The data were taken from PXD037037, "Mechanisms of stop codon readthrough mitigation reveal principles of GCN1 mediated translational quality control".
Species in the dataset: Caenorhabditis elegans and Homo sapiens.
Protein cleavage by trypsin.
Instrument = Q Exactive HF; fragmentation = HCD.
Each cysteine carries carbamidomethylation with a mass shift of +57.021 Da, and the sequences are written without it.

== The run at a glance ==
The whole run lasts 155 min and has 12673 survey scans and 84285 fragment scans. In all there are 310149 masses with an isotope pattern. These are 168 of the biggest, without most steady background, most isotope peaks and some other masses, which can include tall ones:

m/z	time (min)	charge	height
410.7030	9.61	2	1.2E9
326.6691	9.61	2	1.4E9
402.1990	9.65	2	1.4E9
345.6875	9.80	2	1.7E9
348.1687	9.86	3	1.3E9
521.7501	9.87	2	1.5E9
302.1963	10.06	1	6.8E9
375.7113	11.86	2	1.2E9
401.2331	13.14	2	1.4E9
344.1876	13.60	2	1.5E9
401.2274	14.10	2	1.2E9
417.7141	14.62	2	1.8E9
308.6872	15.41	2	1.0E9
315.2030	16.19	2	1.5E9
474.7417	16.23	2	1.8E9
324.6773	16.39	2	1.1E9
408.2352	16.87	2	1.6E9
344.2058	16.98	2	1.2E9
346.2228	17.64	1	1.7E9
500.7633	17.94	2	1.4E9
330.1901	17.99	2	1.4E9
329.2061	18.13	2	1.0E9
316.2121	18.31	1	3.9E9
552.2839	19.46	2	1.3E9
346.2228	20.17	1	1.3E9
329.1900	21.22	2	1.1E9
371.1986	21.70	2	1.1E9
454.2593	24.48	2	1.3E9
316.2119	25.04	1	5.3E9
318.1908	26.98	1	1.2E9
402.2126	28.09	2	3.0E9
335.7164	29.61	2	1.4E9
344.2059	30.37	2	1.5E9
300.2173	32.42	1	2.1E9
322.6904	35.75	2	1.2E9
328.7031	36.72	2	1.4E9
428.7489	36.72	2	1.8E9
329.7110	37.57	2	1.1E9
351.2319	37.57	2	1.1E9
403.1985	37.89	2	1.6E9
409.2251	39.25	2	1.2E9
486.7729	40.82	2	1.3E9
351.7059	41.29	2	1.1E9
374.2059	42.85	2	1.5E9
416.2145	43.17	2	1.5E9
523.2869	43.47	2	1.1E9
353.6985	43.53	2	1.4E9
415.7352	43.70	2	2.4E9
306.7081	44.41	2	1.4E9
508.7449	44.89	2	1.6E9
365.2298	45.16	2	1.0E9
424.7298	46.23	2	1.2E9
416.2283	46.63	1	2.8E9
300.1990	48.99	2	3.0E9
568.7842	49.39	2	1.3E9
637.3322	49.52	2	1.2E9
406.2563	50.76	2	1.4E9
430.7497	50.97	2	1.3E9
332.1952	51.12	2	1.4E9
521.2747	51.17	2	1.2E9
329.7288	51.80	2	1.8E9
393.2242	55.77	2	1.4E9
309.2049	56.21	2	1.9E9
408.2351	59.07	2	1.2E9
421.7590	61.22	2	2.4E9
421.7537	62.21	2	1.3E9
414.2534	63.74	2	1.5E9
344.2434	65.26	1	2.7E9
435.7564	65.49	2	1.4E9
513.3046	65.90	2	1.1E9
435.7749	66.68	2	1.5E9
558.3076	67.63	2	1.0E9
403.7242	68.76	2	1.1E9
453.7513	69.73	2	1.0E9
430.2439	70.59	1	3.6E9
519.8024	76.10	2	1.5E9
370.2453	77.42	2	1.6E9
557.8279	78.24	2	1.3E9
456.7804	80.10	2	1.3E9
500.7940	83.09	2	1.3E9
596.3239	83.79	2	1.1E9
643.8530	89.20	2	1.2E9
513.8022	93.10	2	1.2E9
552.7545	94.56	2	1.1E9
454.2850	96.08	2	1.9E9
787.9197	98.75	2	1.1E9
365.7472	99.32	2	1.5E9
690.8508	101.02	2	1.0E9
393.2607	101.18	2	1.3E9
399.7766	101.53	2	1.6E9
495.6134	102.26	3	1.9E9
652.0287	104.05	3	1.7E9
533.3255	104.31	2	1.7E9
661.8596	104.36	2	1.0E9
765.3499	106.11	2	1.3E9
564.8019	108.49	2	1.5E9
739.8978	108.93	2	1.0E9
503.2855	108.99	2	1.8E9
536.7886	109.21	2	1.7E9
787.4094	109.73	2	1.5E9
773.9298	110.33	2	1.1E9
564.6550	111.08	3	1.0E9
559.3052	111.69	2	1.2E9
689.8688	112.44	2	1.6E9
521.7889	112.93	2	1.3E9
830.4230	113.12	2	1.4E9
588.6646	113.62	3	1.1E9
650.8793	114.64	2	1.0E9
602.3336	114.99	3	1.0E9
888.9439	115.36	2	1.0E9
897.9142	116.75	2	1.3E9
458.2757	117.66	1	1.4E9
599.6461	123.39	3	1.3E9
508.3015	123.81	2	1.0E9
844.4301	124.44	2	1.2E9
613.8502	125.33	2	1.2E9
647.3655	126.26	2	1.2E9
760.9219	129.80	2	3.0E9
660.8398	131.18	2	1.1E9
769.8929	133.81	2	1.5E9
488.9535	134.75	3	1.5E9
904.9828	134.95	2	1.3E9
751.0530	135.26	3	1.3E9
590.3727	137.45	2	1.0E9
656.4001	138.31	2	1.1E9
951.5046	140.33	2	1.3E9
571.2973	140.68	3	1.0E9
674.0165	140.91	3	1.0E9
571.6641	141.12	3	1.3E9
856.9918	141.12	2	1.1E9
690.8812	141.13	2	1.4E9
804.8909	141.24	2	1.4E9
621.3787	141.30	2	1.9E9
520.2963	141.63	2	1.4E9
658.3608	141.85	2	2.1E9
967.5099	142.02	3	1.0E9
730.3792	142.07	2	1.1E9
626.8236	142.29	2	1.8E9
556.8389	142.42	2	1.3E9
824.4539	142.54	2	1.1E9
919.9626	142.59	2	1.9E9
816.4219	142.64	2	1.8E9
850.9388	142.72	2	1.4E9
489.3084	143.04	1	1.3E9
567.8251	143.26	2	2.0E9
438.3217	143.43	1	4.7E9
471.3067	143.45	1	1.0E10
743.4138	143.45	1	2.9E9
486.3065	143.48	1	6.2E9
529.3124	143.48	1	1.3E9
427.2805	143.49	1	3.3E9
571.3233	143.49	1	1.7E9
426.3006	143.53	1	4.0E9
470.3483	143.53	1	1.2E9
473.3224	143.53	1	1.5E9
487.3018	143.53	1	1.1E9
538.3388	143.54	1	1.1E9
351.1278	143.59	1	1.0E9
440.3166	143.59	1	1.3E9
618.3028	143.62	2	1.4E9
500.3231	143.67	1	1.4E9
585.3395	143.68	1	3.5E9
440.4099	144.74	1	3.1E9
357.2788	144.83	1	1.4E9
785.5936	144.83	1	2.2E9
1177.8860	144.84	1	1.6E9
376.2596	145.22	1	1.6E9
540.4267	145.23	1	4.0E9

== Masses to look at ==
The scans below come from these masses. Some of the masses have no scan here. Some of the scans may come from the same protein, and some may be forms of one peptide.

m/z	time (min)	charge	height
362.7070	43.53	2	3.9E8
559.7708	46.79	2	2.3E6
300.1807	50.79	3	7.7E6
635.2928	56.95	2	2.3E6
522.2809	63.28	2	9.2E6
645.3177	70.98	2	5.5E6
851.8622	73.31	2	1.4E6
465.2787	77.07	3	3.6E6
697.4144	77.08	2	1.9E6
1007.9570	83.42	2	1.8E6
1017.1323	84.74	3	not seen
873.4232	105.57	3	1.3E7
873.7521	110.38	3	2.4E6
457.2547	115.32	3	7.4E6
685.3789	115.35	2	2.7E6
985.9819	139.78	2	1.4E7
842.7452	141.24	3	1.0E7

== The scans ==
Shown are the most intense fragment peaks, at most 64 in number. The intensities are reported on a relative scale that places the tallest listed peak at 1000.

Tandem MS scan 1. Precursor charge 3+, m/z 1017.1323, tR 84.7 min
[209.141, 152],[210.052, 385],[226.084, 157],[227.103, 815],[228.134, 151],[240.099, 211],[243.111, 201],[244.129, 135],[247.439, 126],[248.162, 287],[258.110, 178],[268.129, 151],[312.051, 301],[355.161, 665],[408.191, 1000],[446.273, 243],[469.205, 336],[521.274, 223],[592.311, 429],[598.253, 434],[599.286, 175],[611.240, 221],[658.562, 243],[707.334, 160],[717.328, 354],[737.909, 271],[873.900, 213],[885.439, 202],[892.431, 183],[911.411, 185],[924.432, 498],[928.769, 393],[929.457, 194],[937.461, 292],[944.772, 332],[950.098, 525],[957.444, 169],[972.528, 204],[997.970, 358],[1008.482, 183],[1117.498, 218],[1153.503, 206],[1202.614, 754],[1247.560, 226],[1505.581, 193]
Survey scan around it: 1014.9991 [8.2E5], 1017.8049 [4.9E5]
Peaks accounted for: 408.19: y3, 355.16: internal PEQ, 950.10: y24+++, 924.43: y16++, 592.31: y5, 997.97: y17++, 469.21: internal PEQN, 248.16: y2, 1247.56: y21++, 521.27: y4, 1117.50: y19-NH3++, 873.90: y15++, 1153.50: y10, 892.43: y8, 258.11: internal ADA, 707.33: y6
Potential peptides:
- SIPEQNEQQFTLQNTHNM(+15.99)NADAICTK with an M+1 precursor	probable
From: AP complex subunit beta (apb-1, Q9N4F3)

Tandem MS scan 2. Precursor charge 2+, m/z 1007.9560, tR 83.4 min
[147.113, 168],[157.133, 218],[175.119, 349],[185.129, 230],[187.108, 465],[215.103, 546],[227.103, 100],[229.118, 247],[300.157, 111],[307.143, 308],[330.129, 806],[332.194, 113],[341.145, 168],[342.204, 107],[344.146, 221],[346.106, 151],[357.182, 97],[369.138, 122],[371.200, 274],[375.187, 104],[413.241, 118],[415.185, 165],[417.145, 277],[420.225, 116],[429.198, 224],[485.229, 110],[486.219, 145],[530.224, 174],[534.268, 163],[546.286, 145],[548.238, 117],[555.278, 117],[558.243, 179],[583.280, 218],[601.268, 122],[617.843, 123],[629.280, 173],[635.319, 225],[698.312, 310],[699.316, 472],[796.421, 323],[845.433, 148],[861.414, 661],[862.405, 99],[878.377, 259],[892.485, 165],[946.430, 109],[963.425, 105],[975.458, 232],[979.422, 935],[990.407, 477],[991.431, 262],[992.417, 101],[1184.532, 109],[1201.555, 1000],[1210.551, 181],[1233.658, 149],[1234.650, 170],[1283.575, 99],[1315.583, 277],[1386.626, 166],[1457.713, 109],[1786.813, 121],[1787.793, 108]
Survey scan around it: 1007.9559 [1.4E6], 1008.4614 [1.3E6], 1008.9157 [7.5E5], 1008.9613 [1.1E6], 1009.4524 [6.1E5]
Peaks accounted for: 1201.56: y10, 330.13: b3, 861.41: y7, 215.10: b2, 187.11: a2, 307.14: y2, 1315.58: y11, 975.46: y8, 635.32: y5, 429.20: b4, 344.15: internal DVE, 558.24: b5, 629.28: b6, 341.15: internal NPE, 147.11: y1, 1386.63: y12, 415.19: internal DVEA, 534.27: y4, 555.28: internal PETNI, 420.23: y3, 300.16: internal VEA, 1184.53: y10-NH3
Potential peptides:
- DVDVEAANPENPETNICK	secure
From: Endo/exonuclease/phosphatase domain-containing protein (CELE_T08B6.4, O44527)

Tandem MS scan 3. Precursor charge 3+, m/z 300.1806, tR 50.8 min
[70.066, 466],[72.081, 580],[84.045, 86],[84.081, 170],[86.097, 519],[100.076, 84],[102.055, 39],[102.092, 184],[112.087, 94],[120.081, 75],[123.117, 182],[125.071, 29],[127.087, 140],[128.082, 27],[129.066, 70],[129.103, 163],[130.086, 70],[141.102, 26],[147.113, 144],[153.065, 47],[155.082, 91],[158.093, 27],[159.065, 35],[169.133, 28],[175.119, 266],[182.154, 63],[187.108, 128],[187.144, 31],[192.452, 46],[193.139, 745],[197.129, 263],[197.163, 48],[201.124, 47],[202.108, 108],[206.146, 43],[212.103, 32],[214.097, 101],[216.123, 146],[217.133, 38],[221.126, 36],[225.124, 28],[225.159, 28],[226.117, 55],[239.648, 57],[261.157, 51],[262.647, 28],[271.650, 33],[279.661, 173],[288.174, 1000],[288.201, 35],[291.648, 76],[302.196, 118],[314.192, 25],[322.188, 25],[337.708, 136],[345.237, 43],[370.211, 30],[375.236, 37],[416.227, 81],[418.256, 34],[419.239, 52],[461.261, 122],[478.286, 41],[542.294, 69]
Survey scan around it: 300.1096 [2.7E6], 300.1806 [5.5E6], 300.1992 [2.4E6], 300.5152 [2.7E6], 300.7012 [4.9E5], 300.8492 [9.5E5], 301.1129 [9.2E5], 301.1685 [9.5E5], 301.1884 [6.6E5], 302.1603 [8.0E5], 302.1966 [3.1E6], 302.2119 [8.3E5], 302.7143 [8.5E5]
Peaks accounted for: 288.17: y4++, 72.08: V immonium, 86.10: L/I immonium, 175.12: y1, 197.13: a2, 279.66: y4-NH3++, 337.71: y5++, 112.09: R-NH3 immonium, 84.05: a1, 419.24: y3, 192.45: y4+++, 288.20: y2, 225.12: b2, 158.09: y1-NH3
Potential peptides:
- (-17.03)-QIVRMIR	probable
From: UBR-type domain-containing protein (ubr-4, A0A0S4XR36)

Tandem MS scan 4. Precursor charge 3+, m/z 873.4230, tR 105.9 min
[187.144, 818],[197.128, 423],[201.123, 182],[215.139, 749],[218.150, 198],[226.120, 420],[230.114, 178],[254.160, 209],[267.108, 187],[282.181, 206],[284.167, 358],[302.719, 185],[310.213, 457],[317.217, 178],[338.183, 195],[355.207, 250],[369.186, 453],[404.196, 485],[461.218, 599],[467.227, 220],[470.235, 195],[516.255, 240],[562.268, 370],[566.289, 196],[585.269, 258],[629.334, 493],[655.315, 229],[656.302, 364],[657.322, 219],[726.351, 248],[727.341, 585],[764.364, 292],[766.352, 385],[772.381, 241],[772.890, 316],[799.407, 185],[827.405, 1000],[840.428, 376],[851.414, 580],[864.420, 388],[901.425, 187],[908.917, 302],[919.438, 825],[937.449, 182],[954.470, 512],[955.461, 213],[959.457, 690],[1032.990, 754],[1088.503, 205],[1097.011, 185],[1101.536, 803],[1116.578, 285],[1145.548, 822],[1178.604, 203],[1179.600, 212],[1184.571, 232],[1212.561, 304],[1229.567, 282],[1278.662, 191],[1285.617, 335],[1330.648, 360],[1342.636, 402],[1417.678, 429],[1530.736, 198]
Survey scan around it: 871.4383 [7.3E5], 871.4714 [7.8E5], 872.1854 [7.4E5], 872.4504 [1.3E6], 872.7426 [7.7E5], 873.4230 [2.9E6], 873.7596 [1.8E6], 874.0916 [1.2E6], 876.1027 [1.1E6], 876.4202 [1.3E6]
Peaks accounted for: 1145.55: y20++, 187.14: a2, 1032.99: y18++, 215.14: b2, 959.46: y17++, 851.41: y15++, 369.19: y3-H2O, 197.13: b2-H2O, 772.89: y13++ 13C, 908.92: y16++, 772.38: y13++, 657.32: y11++, 1088.50: y19-NH3++, 1097.01: y19++
Potential peptides:
- TLNPQFTDSATEATVICEPRPDR	probable
From: Endo/exonuclease/phosphatase domain-containing protein (CELE_T08B6.4, O44527)
Likely also present: LTLSTQFNLAANDAHK [z=2] - 355.21: y3, 470.24: y4, 655.32: y6, 726.35: y7

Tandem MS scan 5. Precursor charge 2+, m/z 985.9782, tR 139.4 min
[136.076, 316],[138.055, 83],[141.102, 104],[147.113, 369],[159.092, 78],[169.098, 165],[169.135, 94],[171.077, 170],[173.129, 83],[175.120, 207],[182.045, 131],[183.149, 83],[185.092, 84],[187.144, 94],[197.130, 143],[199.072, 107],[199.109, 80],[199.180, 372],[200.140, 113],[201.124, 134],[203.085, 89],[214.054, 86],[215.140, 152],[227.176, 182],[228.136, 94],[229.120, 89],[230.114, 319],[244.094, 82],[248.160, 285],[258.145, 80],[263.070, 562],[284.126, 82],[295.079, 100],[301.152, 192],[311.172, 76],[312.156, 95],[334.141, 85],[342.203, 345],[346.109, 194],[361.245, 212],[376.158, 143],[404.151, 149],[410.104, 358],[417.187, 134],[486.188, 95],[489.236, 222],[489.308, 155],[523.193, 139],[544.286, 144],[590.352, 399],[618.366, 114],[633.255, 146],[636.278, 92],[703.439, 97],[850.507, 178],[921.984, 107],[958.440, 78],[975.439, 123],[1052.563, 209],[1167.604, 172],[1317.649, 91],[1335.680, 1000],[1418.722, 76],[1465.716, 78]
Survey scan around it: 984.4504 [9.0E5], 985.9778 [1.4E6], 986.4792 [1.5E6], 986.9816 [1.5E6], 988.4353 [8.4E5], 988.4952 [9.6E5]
Peaks accounted for: 1335.68: y12, 263.07: internal DM(+15.99), 590.35: y5, 199.18: a2, 147.11: y1, 410.10: internal DM(+15.99)M(+15.99), 342.20: b3, 230.11: internal TQ, 248.16: y2, 489.24: b4, 361.25: y3, 1052.56: y9, 227.18: b2, 850.51: y7, 1167.60: y10, 169.10: internal PA, 489.31: y4, 215.14: internal IT, 633.26: internal PADSDF, 376.16: internal IDM(+15.99), 197.13: internal IT-H2O, 523.19: internal IDM(+15.99)M(+15.99), 201.12: internal ID-CO, 141.10: internal PA-CO, 295.08: internal M(+15.99)M(+15.99), 703.44: y6, 187.14: internal IT-CO, 636.28: b5, 229.12: internal ID, 284.13: internal PAD, 1418.72: y13-CH4SO
Potential peptides:
- LIDM(+15.99)M(+15.99)PADSDFITQLTK	secure
From: AP complex subunit beta (apb-1, Q9N4F3)

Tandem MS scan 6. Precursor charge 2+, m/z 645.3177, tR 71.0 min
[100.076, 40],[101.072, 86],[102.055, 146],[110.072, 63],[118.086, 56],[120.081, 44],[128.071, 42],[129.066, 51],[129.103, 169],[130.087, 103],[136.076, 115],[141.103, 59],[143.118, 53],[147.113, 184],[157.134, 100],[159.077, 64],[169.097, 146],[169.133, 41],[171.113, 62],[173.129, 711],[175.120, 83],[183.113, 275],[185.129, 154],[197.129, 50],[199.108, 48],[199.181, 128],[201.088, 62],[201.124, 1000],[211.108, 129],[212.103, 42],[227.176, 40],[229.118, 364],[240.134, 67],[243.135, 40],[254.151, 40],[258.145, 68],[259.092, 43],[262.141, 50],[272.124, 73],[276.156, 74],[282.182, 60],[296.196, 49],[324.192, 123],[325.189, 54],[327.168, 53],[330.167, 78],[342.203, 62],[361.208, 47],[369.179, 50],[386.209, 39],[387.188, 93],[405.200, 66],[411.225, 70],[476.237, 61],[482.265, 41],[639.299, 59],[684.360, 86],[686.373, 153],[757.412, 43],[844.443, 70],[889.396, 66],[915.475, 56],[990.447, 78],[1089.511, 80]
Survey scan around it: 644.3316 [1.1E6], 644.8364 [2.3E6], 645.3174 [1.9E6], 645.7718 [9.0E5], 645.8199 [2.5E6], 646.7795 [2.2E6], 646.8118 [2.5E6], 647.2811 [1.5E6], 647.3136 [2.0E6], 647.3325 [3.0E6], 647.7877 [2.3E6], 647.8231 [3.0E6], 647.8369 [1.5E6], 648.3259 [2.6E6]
Peaks accounted for: 201.12: b2, 173.13: a2, 183.11: b2-H2O, 147.11: y1, 129.10: y1-H2O, 136.08: Y immonium, 130.09: y1-NH3, 1089.51: y9, 990.45: y8, 889.40: y7, 476.24: y4, 282.18: b3-H2O, 639.30: y5, 262.14: y2, 361.21: y3
Potential peptides:
- TVVTSYYDVDK	secure
From: Splicing factor U2AF 65 kDa subunit (uaf-1, P90978)

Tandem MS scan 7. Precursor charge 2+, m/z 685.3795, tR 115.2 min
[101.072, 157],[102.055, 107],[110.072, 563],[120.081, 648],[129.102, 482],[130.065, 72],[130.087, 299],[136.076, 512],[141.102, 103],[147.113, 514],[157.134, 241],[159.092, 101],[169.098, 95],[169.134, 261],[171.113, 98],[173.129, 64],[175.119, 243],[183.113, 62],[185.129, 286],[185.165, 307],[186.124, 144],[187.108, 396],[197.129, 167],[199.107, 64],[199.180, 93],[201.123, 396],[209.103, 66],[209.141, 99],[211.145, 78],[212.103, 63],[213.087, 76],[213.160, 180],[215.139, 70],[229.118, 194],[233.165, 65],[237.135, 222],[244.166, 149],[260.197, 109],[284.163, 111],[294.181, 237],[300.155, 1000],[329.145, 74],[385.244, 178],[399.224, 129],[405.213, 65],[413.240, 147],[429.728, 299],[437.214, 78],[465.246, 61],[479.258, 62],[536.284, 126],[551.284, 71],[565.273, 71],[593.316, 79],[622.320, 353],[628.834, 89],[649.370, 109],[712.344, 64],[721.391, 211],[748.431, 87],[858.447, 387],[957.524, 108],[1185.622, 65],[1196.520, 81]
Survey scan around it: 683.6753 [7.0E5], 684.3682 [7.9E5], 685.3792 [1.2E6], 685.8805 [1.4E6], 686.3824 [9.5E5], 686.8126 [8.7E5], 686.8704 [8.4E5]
Peaks accounted for: 300.16: b3, 120.08: F immonium, 110.07: H immonium, 147.11: y1, 129.10: y1-H2O, 201.12: internal DL-CO, 858.45: y7, 622.32: y5, 185.17: internal LV-CO, 130.09: y1-NH3, 429.73: y7++, 185.13: b2, 157.13: a2, 294.18: y2, 237.14: internal VH, 721.39: y6, 229.12: internal DL, 213.16: internal LV, 385.24: a4, 101.07: Q immonium, 413.24: b4, 399.22: internal ADLV, 649.37: b6, 957.52: y8, 102.06: E immonium, 209.14: internal VH-CO, 171.11: internal VA, 628.83: y11++, 748.43: b7, 593.32: y10++, 437.21: internal HVAE, 329.15: internal AEQ, 551.28: y4, 405.21: y3-NH3, 1185.62: y10, 479.26: y8++, 465.25: internal DLVH
Potential peptides:
- IADLVHVAEQFK	secure
From: Nuclear pore protein (npp-13, Q9BKT9)

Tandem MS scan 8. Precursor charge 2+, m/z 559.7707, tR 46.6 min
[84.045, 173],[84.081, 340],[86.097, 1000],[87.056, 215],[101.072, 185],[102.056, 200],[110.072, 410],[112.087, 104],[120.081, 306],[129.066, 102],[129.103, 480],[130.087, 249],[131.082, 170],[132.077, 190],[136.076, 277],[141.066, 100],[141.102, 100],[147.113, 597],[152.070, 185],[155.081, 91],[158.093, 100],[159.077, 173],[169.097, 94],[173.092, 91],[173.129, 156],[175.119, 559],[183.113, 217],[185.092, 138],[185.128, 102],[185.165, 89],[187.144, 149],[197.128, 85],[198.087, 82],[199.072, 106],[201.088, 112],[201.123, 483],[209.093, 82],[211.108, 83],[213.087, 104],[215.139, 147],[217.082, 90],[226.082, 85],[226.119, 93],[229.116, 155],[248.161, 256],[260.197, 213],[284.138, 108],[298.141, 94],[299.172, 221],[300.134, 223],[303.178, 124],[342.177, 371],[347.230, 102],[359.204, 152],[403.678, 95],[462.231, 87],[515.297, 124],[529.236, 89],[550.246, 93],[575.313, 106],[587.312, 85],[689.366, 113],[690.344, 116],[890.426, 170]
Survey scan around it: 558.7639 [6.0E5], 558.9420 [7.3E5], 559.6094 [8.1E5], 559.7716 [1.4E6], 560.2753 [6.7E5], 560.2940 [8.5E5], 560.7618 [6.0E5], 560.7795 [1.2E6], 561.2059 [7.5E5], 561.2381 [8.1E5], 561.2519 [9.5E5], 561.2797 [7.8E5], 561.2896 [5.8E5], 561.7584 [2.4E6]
Peaks accounted for: 86.10: L/I immonium, 175.12: y1, 201.12: a2, 102.06: a1, 84.05: E-H2O immonium, 890.43: y8, 229.12: b2, 690.34: y6, 575.31: y5, 112.09: R-NH3 immonium, 158.09: y1-NH3, 462.23: y4, 211.11: b2-H2O
Potential peptides:
- EVAEDLESAR	secure
From: Nipped-B-like protein scc-2 (scc-2, Q95XZ5)

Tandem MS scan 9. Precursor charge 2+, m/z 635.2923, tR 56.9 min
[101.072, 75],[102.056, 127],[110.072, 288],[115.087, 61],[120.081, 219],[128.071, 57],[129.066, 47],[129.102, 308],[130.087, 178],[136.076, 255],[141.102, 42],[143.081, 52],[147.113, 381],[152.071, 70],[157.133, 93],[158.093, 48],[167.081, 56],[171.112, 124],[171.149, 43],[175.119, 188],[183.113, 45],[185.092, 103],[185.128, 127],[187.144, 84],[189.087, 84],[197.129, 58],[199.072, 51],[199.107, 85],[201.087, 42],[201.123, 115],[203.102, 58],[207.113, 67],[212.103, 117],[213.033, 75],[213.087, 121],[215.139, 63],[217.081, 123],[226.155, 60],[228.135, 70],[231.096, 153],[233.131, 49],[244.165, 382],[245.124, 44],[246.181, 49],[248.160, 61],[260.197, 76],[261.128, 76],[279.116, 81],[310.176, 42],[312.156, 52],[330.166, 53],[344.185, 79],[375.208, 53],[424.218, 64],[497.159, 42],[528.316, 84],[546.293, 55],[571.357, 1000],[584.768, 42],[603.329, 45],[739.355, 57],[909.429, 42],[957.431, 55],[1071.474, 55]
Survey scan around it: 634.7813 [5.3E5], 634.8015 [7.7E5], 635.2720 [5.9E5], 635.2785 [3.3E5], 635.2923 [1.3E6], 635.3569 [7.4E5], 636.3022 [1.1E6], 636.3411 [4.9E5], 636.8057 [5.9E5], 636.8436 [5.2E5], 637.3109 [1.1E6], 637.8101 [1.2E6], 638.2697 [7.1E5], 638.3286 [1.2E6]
Peaks accounted for: 147.11: y1, 129.10: y1-H2O, 136.08: Y immonium, 130.09: y1-NH3, 171.11: a2, 199.11: b2, 424.22: y3, 739.36: y6, 1071.47: y9, 957.43: y8, 310.18: y2, 584.77: y10++
Potential peptides:
- TPNSMDSLNYK	secure
From: Endo/exonuclease/phosphatase domain-containing protein (CELE_T08B6.4, O44527)

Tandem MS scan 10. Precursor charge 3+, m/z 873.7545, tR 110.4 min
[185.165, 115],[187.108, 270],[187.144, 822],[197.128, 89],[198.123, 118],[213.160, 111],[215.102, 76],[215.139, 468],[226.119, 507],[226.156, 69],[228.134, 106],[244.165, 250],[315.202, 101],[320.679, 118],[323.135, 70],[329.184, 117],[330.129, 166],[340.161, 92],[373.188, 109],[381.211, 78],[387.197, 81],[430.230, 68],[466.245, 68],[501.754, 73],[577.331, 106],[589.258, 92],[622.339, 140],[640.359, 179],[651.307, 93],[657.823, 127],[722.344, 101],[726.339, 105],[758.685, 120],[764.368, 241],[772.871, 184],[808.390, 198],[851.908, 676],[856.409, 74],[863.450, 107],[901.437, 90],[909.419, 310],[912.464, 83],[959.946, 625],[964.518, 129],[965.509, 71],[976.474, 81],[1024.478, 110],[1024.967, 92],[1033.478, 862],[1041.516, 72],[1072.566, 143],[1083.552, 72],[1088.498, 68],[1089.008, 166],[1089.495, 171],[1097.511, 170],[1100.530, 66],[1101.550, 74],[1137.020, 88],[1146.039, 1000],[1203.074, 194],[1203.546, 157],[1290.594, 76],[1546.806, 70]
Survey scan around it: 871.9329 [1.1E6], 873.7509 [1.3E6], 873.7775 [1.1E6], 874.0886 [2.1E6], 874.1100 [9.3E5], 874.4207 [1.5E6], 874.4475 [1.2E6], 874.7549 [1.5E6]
Peaks accounted for: no ion series assigned
Potential peptides: not identified

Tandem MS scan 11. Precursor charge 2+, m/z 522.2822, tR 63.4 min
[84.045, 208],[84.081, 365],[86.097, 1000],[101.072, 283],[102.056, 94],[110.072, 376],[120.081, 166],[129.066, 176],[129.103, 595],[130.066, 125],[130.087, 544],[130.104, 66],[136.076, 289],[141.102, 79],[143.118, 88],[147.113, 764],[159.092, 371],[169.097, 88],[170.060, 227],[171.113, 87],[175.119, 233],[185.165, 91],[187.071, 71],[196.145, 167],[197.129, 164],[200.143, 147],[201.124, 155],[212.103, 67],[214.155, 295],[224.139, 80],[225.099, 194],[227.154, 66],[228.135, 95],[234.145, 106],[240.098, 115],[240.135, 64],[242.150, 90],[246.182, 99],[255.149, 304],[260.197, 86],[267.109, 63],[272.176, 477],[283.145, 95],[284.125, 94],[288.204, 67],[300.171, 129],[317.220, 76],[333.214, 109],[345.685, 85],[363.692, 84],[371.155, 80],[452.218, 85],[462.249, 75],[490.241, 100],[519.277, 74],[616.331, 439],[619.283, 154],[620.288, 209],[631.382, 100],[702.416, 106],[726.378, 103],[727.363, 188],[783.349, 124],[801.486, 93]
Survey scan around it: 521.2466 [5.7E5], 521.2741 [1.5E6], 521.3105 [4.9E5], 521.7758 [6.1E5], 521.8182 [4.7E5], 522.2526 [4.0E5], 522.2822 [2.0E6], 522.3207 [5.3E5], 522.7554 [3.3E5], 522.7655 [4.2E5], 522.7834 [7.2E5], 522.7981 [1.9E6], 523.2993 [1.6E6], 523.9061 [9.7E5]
Peaks accounted for: 86.10: L/I immonium, 147.11: y1, 129.10: y1-H2O, 130.09: y1-NH3, 272.18: a2, 616.33: y6, 159.09: W immonium, 84.08: K-NH3 immonium, 101.07: Q immonium, 84.05: E-H2O immonium, 727.36: y7-NH3, 300.17: b2, 333.21: y3, 726.38: y7-H2O, 246.18: y2, 284.13: internal PGE, 102.06: E immonium, 363.69: y7-H2O++, 371.16: internal PGES, 519.28: y5, 130.10: y1-H2O 13C
Potential peptides:
- WLQPGESVK	secure
From: Endo/exonuclease/phosphatase domain-containing protein (CELE_T08B6.4, O44527)

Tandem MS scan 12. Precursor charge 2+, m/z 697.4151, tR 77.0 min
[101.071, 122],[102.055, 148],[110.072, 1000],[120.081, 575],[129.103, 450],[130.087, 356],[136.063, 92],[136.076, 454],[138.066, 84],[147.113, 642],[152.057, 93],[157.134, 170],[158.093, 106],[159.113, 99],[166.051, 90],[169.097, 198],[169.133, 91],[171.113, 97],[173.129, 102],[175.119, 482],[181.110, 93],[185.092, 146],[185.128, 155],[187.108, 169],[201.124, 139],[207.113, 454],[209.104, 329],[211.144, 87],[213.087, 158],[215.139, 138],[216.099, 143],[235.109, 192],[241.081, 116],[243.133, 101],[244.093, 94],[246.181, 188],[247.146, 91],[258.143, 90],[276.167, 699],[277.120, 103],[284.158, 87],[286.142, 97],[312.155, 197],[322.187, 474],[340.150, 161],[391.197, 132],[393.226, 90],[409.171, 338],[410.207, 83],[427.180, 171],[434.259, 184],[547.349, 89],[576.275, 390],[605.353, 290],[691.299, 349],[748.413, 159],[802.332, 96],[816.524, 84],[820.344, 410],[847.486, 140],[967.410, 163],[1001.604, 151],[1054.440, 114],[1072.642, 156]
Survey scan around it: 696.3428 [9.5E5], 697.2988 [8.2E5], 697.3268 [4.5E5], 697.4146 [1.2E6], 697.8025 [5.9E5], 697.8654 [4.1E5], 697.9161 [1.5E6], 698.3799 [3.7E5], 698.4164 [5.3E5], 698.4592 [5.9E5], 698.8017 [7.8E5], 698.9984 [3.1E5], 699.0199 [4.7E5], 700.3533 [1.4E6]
Peaks accounted for: 110.07: H immonium, 147.11: y1, 322.19: b3, 129.10: y1-H2O, 130.09: y1-NH3, 605.35: y12++, 246.18: y2, 434.26: y4, 157.13: a2, 748.41: b8, 1072.64: y11, 185.13: b2, 1001.60: y10, 847.49: b9, 393.23: b4, 547.35: y5, 816.52: y8
Potential peptides:
- LAHANAAVVLSTVK	secure
From: AP complex subunit beta (apb-1, Q9N4F3)

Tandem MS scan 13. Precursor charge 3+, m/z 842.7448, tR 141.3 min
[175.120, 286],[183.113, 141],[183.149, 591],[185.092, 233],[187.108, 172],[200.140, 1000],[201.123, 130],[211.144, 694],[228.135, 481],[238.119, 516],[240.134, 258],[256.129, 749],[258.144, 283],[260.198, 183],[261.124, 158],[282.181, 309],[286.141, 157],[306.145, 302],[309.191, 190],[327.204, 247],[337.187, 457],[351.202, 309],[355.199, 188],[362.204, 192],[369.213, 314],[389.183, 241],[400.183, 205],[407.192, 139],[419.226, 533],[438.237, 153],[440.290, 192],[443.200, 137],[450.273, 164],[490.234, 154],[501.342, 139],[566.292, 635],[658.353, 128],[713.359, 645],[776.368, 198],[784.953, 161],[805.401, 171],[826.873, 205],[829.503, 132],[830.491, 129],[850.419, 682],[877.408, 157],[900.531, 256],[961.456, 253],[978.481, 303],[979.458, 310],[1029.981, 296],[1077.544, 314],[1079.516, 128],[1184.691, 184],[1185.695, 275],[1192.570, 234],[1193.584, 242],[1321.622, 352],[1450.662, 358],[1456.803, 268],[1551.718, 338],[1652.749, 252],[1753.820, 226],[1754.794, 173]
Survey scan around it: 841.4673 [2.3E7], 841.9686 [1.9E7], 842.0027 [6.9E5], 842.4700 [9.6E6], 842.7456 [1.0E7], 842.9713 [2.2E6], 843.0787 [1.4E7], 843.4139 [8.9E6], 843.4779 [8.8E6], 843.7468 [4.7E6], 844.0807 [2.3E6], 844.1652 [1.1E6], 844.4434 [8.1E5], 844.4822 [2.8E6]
Peaks accounted for: 200.14: internal VQ-CO, 256.13: internal PAS, 211.14: b2, 850.42: y7, 713.36: y6, 566.29: y5, 183.15: a2, 419.23: y4, 238.12: internal PAS-H2O, 228.14: internal VQ, 1450.66: y12, 1321.62: y11, 1551.72: y13, 1077.54: y9, 369.21: b4, 979.46: y17++, 282.18: b3, 351.20: b4-H2O, 978.48: y8, 306.15: internal TGF, 1029.98: y18++, 258.14: y2-NH3, 961.46: y8-NH3, 1652.75: y14, 1192.57: y10, 1753.82: y15, 826.87: y14++, 776.37: y13++, 362.20: y3, 355.20: internal PASV, 187.11: internal SV, 450.27: b5-H2O, 877.41: y15++, 183.11: internal VT-H2O, 407.19: internal TGFT, 201.12: internal VT, 1079.52: y19++
Potential peptides:
- LPASVTGFTTTEEDVQHFFGSQK	secure
From: Nipped-B-like protein scc-2 (scc-2, Q95XZ5)

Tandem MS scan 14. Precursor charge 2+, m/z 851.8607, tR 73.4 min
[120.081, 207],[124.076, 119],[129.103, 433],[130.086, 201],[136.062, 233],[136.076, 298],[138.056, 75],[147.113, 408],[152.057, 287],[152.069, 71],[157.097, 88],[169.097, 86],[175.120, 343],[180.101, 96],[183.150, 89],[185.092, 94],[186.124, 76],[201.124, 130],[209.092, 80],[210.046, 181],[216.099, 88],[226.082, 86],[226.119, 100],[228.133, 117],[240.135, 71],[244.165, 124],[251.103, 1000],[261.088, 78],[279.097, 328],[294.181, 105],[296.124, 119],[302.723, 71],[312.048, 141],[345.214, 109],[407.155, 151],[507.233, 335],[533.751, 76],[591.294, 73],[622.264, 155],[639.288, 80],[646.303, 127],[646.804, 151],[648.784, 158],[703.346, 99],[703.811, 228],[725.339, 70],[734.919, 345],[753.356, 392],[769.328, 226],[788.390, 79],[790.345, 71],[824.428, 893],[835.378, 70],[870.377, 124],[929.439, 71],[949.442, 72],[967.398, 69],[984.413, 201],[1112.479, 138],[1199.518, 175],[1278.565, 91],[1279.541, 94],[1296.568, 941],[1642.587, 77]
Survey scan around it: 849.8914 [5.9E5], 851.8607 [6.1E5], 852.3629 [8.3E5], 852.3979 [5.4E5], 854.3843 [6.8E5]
Peaks accounted for: 251.10: a2, 1296.57: y11, 175.12: y1, 507.23: y4, 279.10: b2, 136.08: Y immonium, 703.81: y12-H2O++, 769.33: y6, 120.08: F immonium, 984.41: y8, 1199.52: y10, 648.78: y11++, 622.26: y5, 407.16: b3, 1112.48: y9, 870.38: y7, 226.12: internal QP, 185.09: internal PS, 1279.54: y11-NH3, 1278.57: y11-H2O, 216.10: internal SQ, 157.10: internal PS-CO, 261.09: b2-H2O, 967.40: y8-NH3
Potential peptides:
- DYQPSQNTFDMNSR	secure
From: Splicing factor U2AF 65 kDa subunit (uaf-1, P90978)

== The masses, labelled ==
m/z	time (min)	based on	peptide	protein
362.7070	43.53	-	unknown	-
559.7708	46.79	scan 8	EVAEDLESAR	scc-2
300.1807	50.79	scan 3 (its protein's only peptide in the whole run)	(-17.03)-QIVRMIR	ubr-4 (rests on one peptide)
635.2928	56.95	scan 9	TPNSMDSLNYK	Endo/exonuclease/phosphatase domain-containing protein (O44527)
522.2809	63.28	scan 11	WLQPGESVK	Endo/exonuclease/phosphatase domain-containing protein (O44527)
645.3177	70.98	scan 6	TVVTSYYDVDK	uaf-1
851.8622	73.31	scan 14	DYQPSQNTFDMNSR	uaf-1
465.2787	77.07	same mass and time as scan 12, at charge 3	LAHANAAVVLSTVK	apb-1
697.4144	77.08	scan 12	LAHANAAVVLSTVK	apb-1
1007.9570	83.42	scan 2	DVDVEAANPENPETNICK	Endo/exonuclease/phosphatase domain-containing protein (O44527)
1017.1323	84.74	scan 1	SIPEQNEQQFTLQNTHNM(+15.99)NADAICTK with an M+1 precursor	apb-1
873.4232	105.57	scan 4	TLNPQFTDSATEATVICEPRPDR	Endo/exonuclease/phosphatase domain-containing protein (O44527)
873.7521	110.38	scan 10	unknown	-
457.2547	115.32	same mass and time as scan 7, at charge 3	IADLVHVAEQFK	npp-13
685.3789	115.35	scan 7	IADLVHVAEQFK	npp-13
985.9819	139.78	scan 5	LIDM(+15.99)M(+15.99)PADSDFITQLTK	apb-1
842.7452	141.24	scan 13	LPASVTGFTTTEEDVQHFFGSQK	scc-2

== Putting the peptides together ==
- Scans 1, 5 and 12: 3 peptides of AP complex subunit beta (apb-1, Q9N4F3). These scans cover residues 245-258, 263-279 and 861-886 of its 955 residues.
- Scans 2, 4, 9 and 11: 4 peptides of Endo/exonuclease/phosphatase domain-containing protein (CELE_T08B6.4, O44527). These scans cover residues 82-104, 172-189, 231-239 and 268-278 of its 631 residues.
- Scans 6 and 14: 2 peptides of Splicing factor U2AF 65 kDa subunit (uaf-1, P90978). These scans cover residues 266-279 and 480-490 of its 496 residues.
- Scans 8 and 13: 2 peptides of Nipped-B-like protein scc-2 (scc-2, Q95XZ5). These scans cover residues 570-592 and 1190-1199 of its 2176 residues.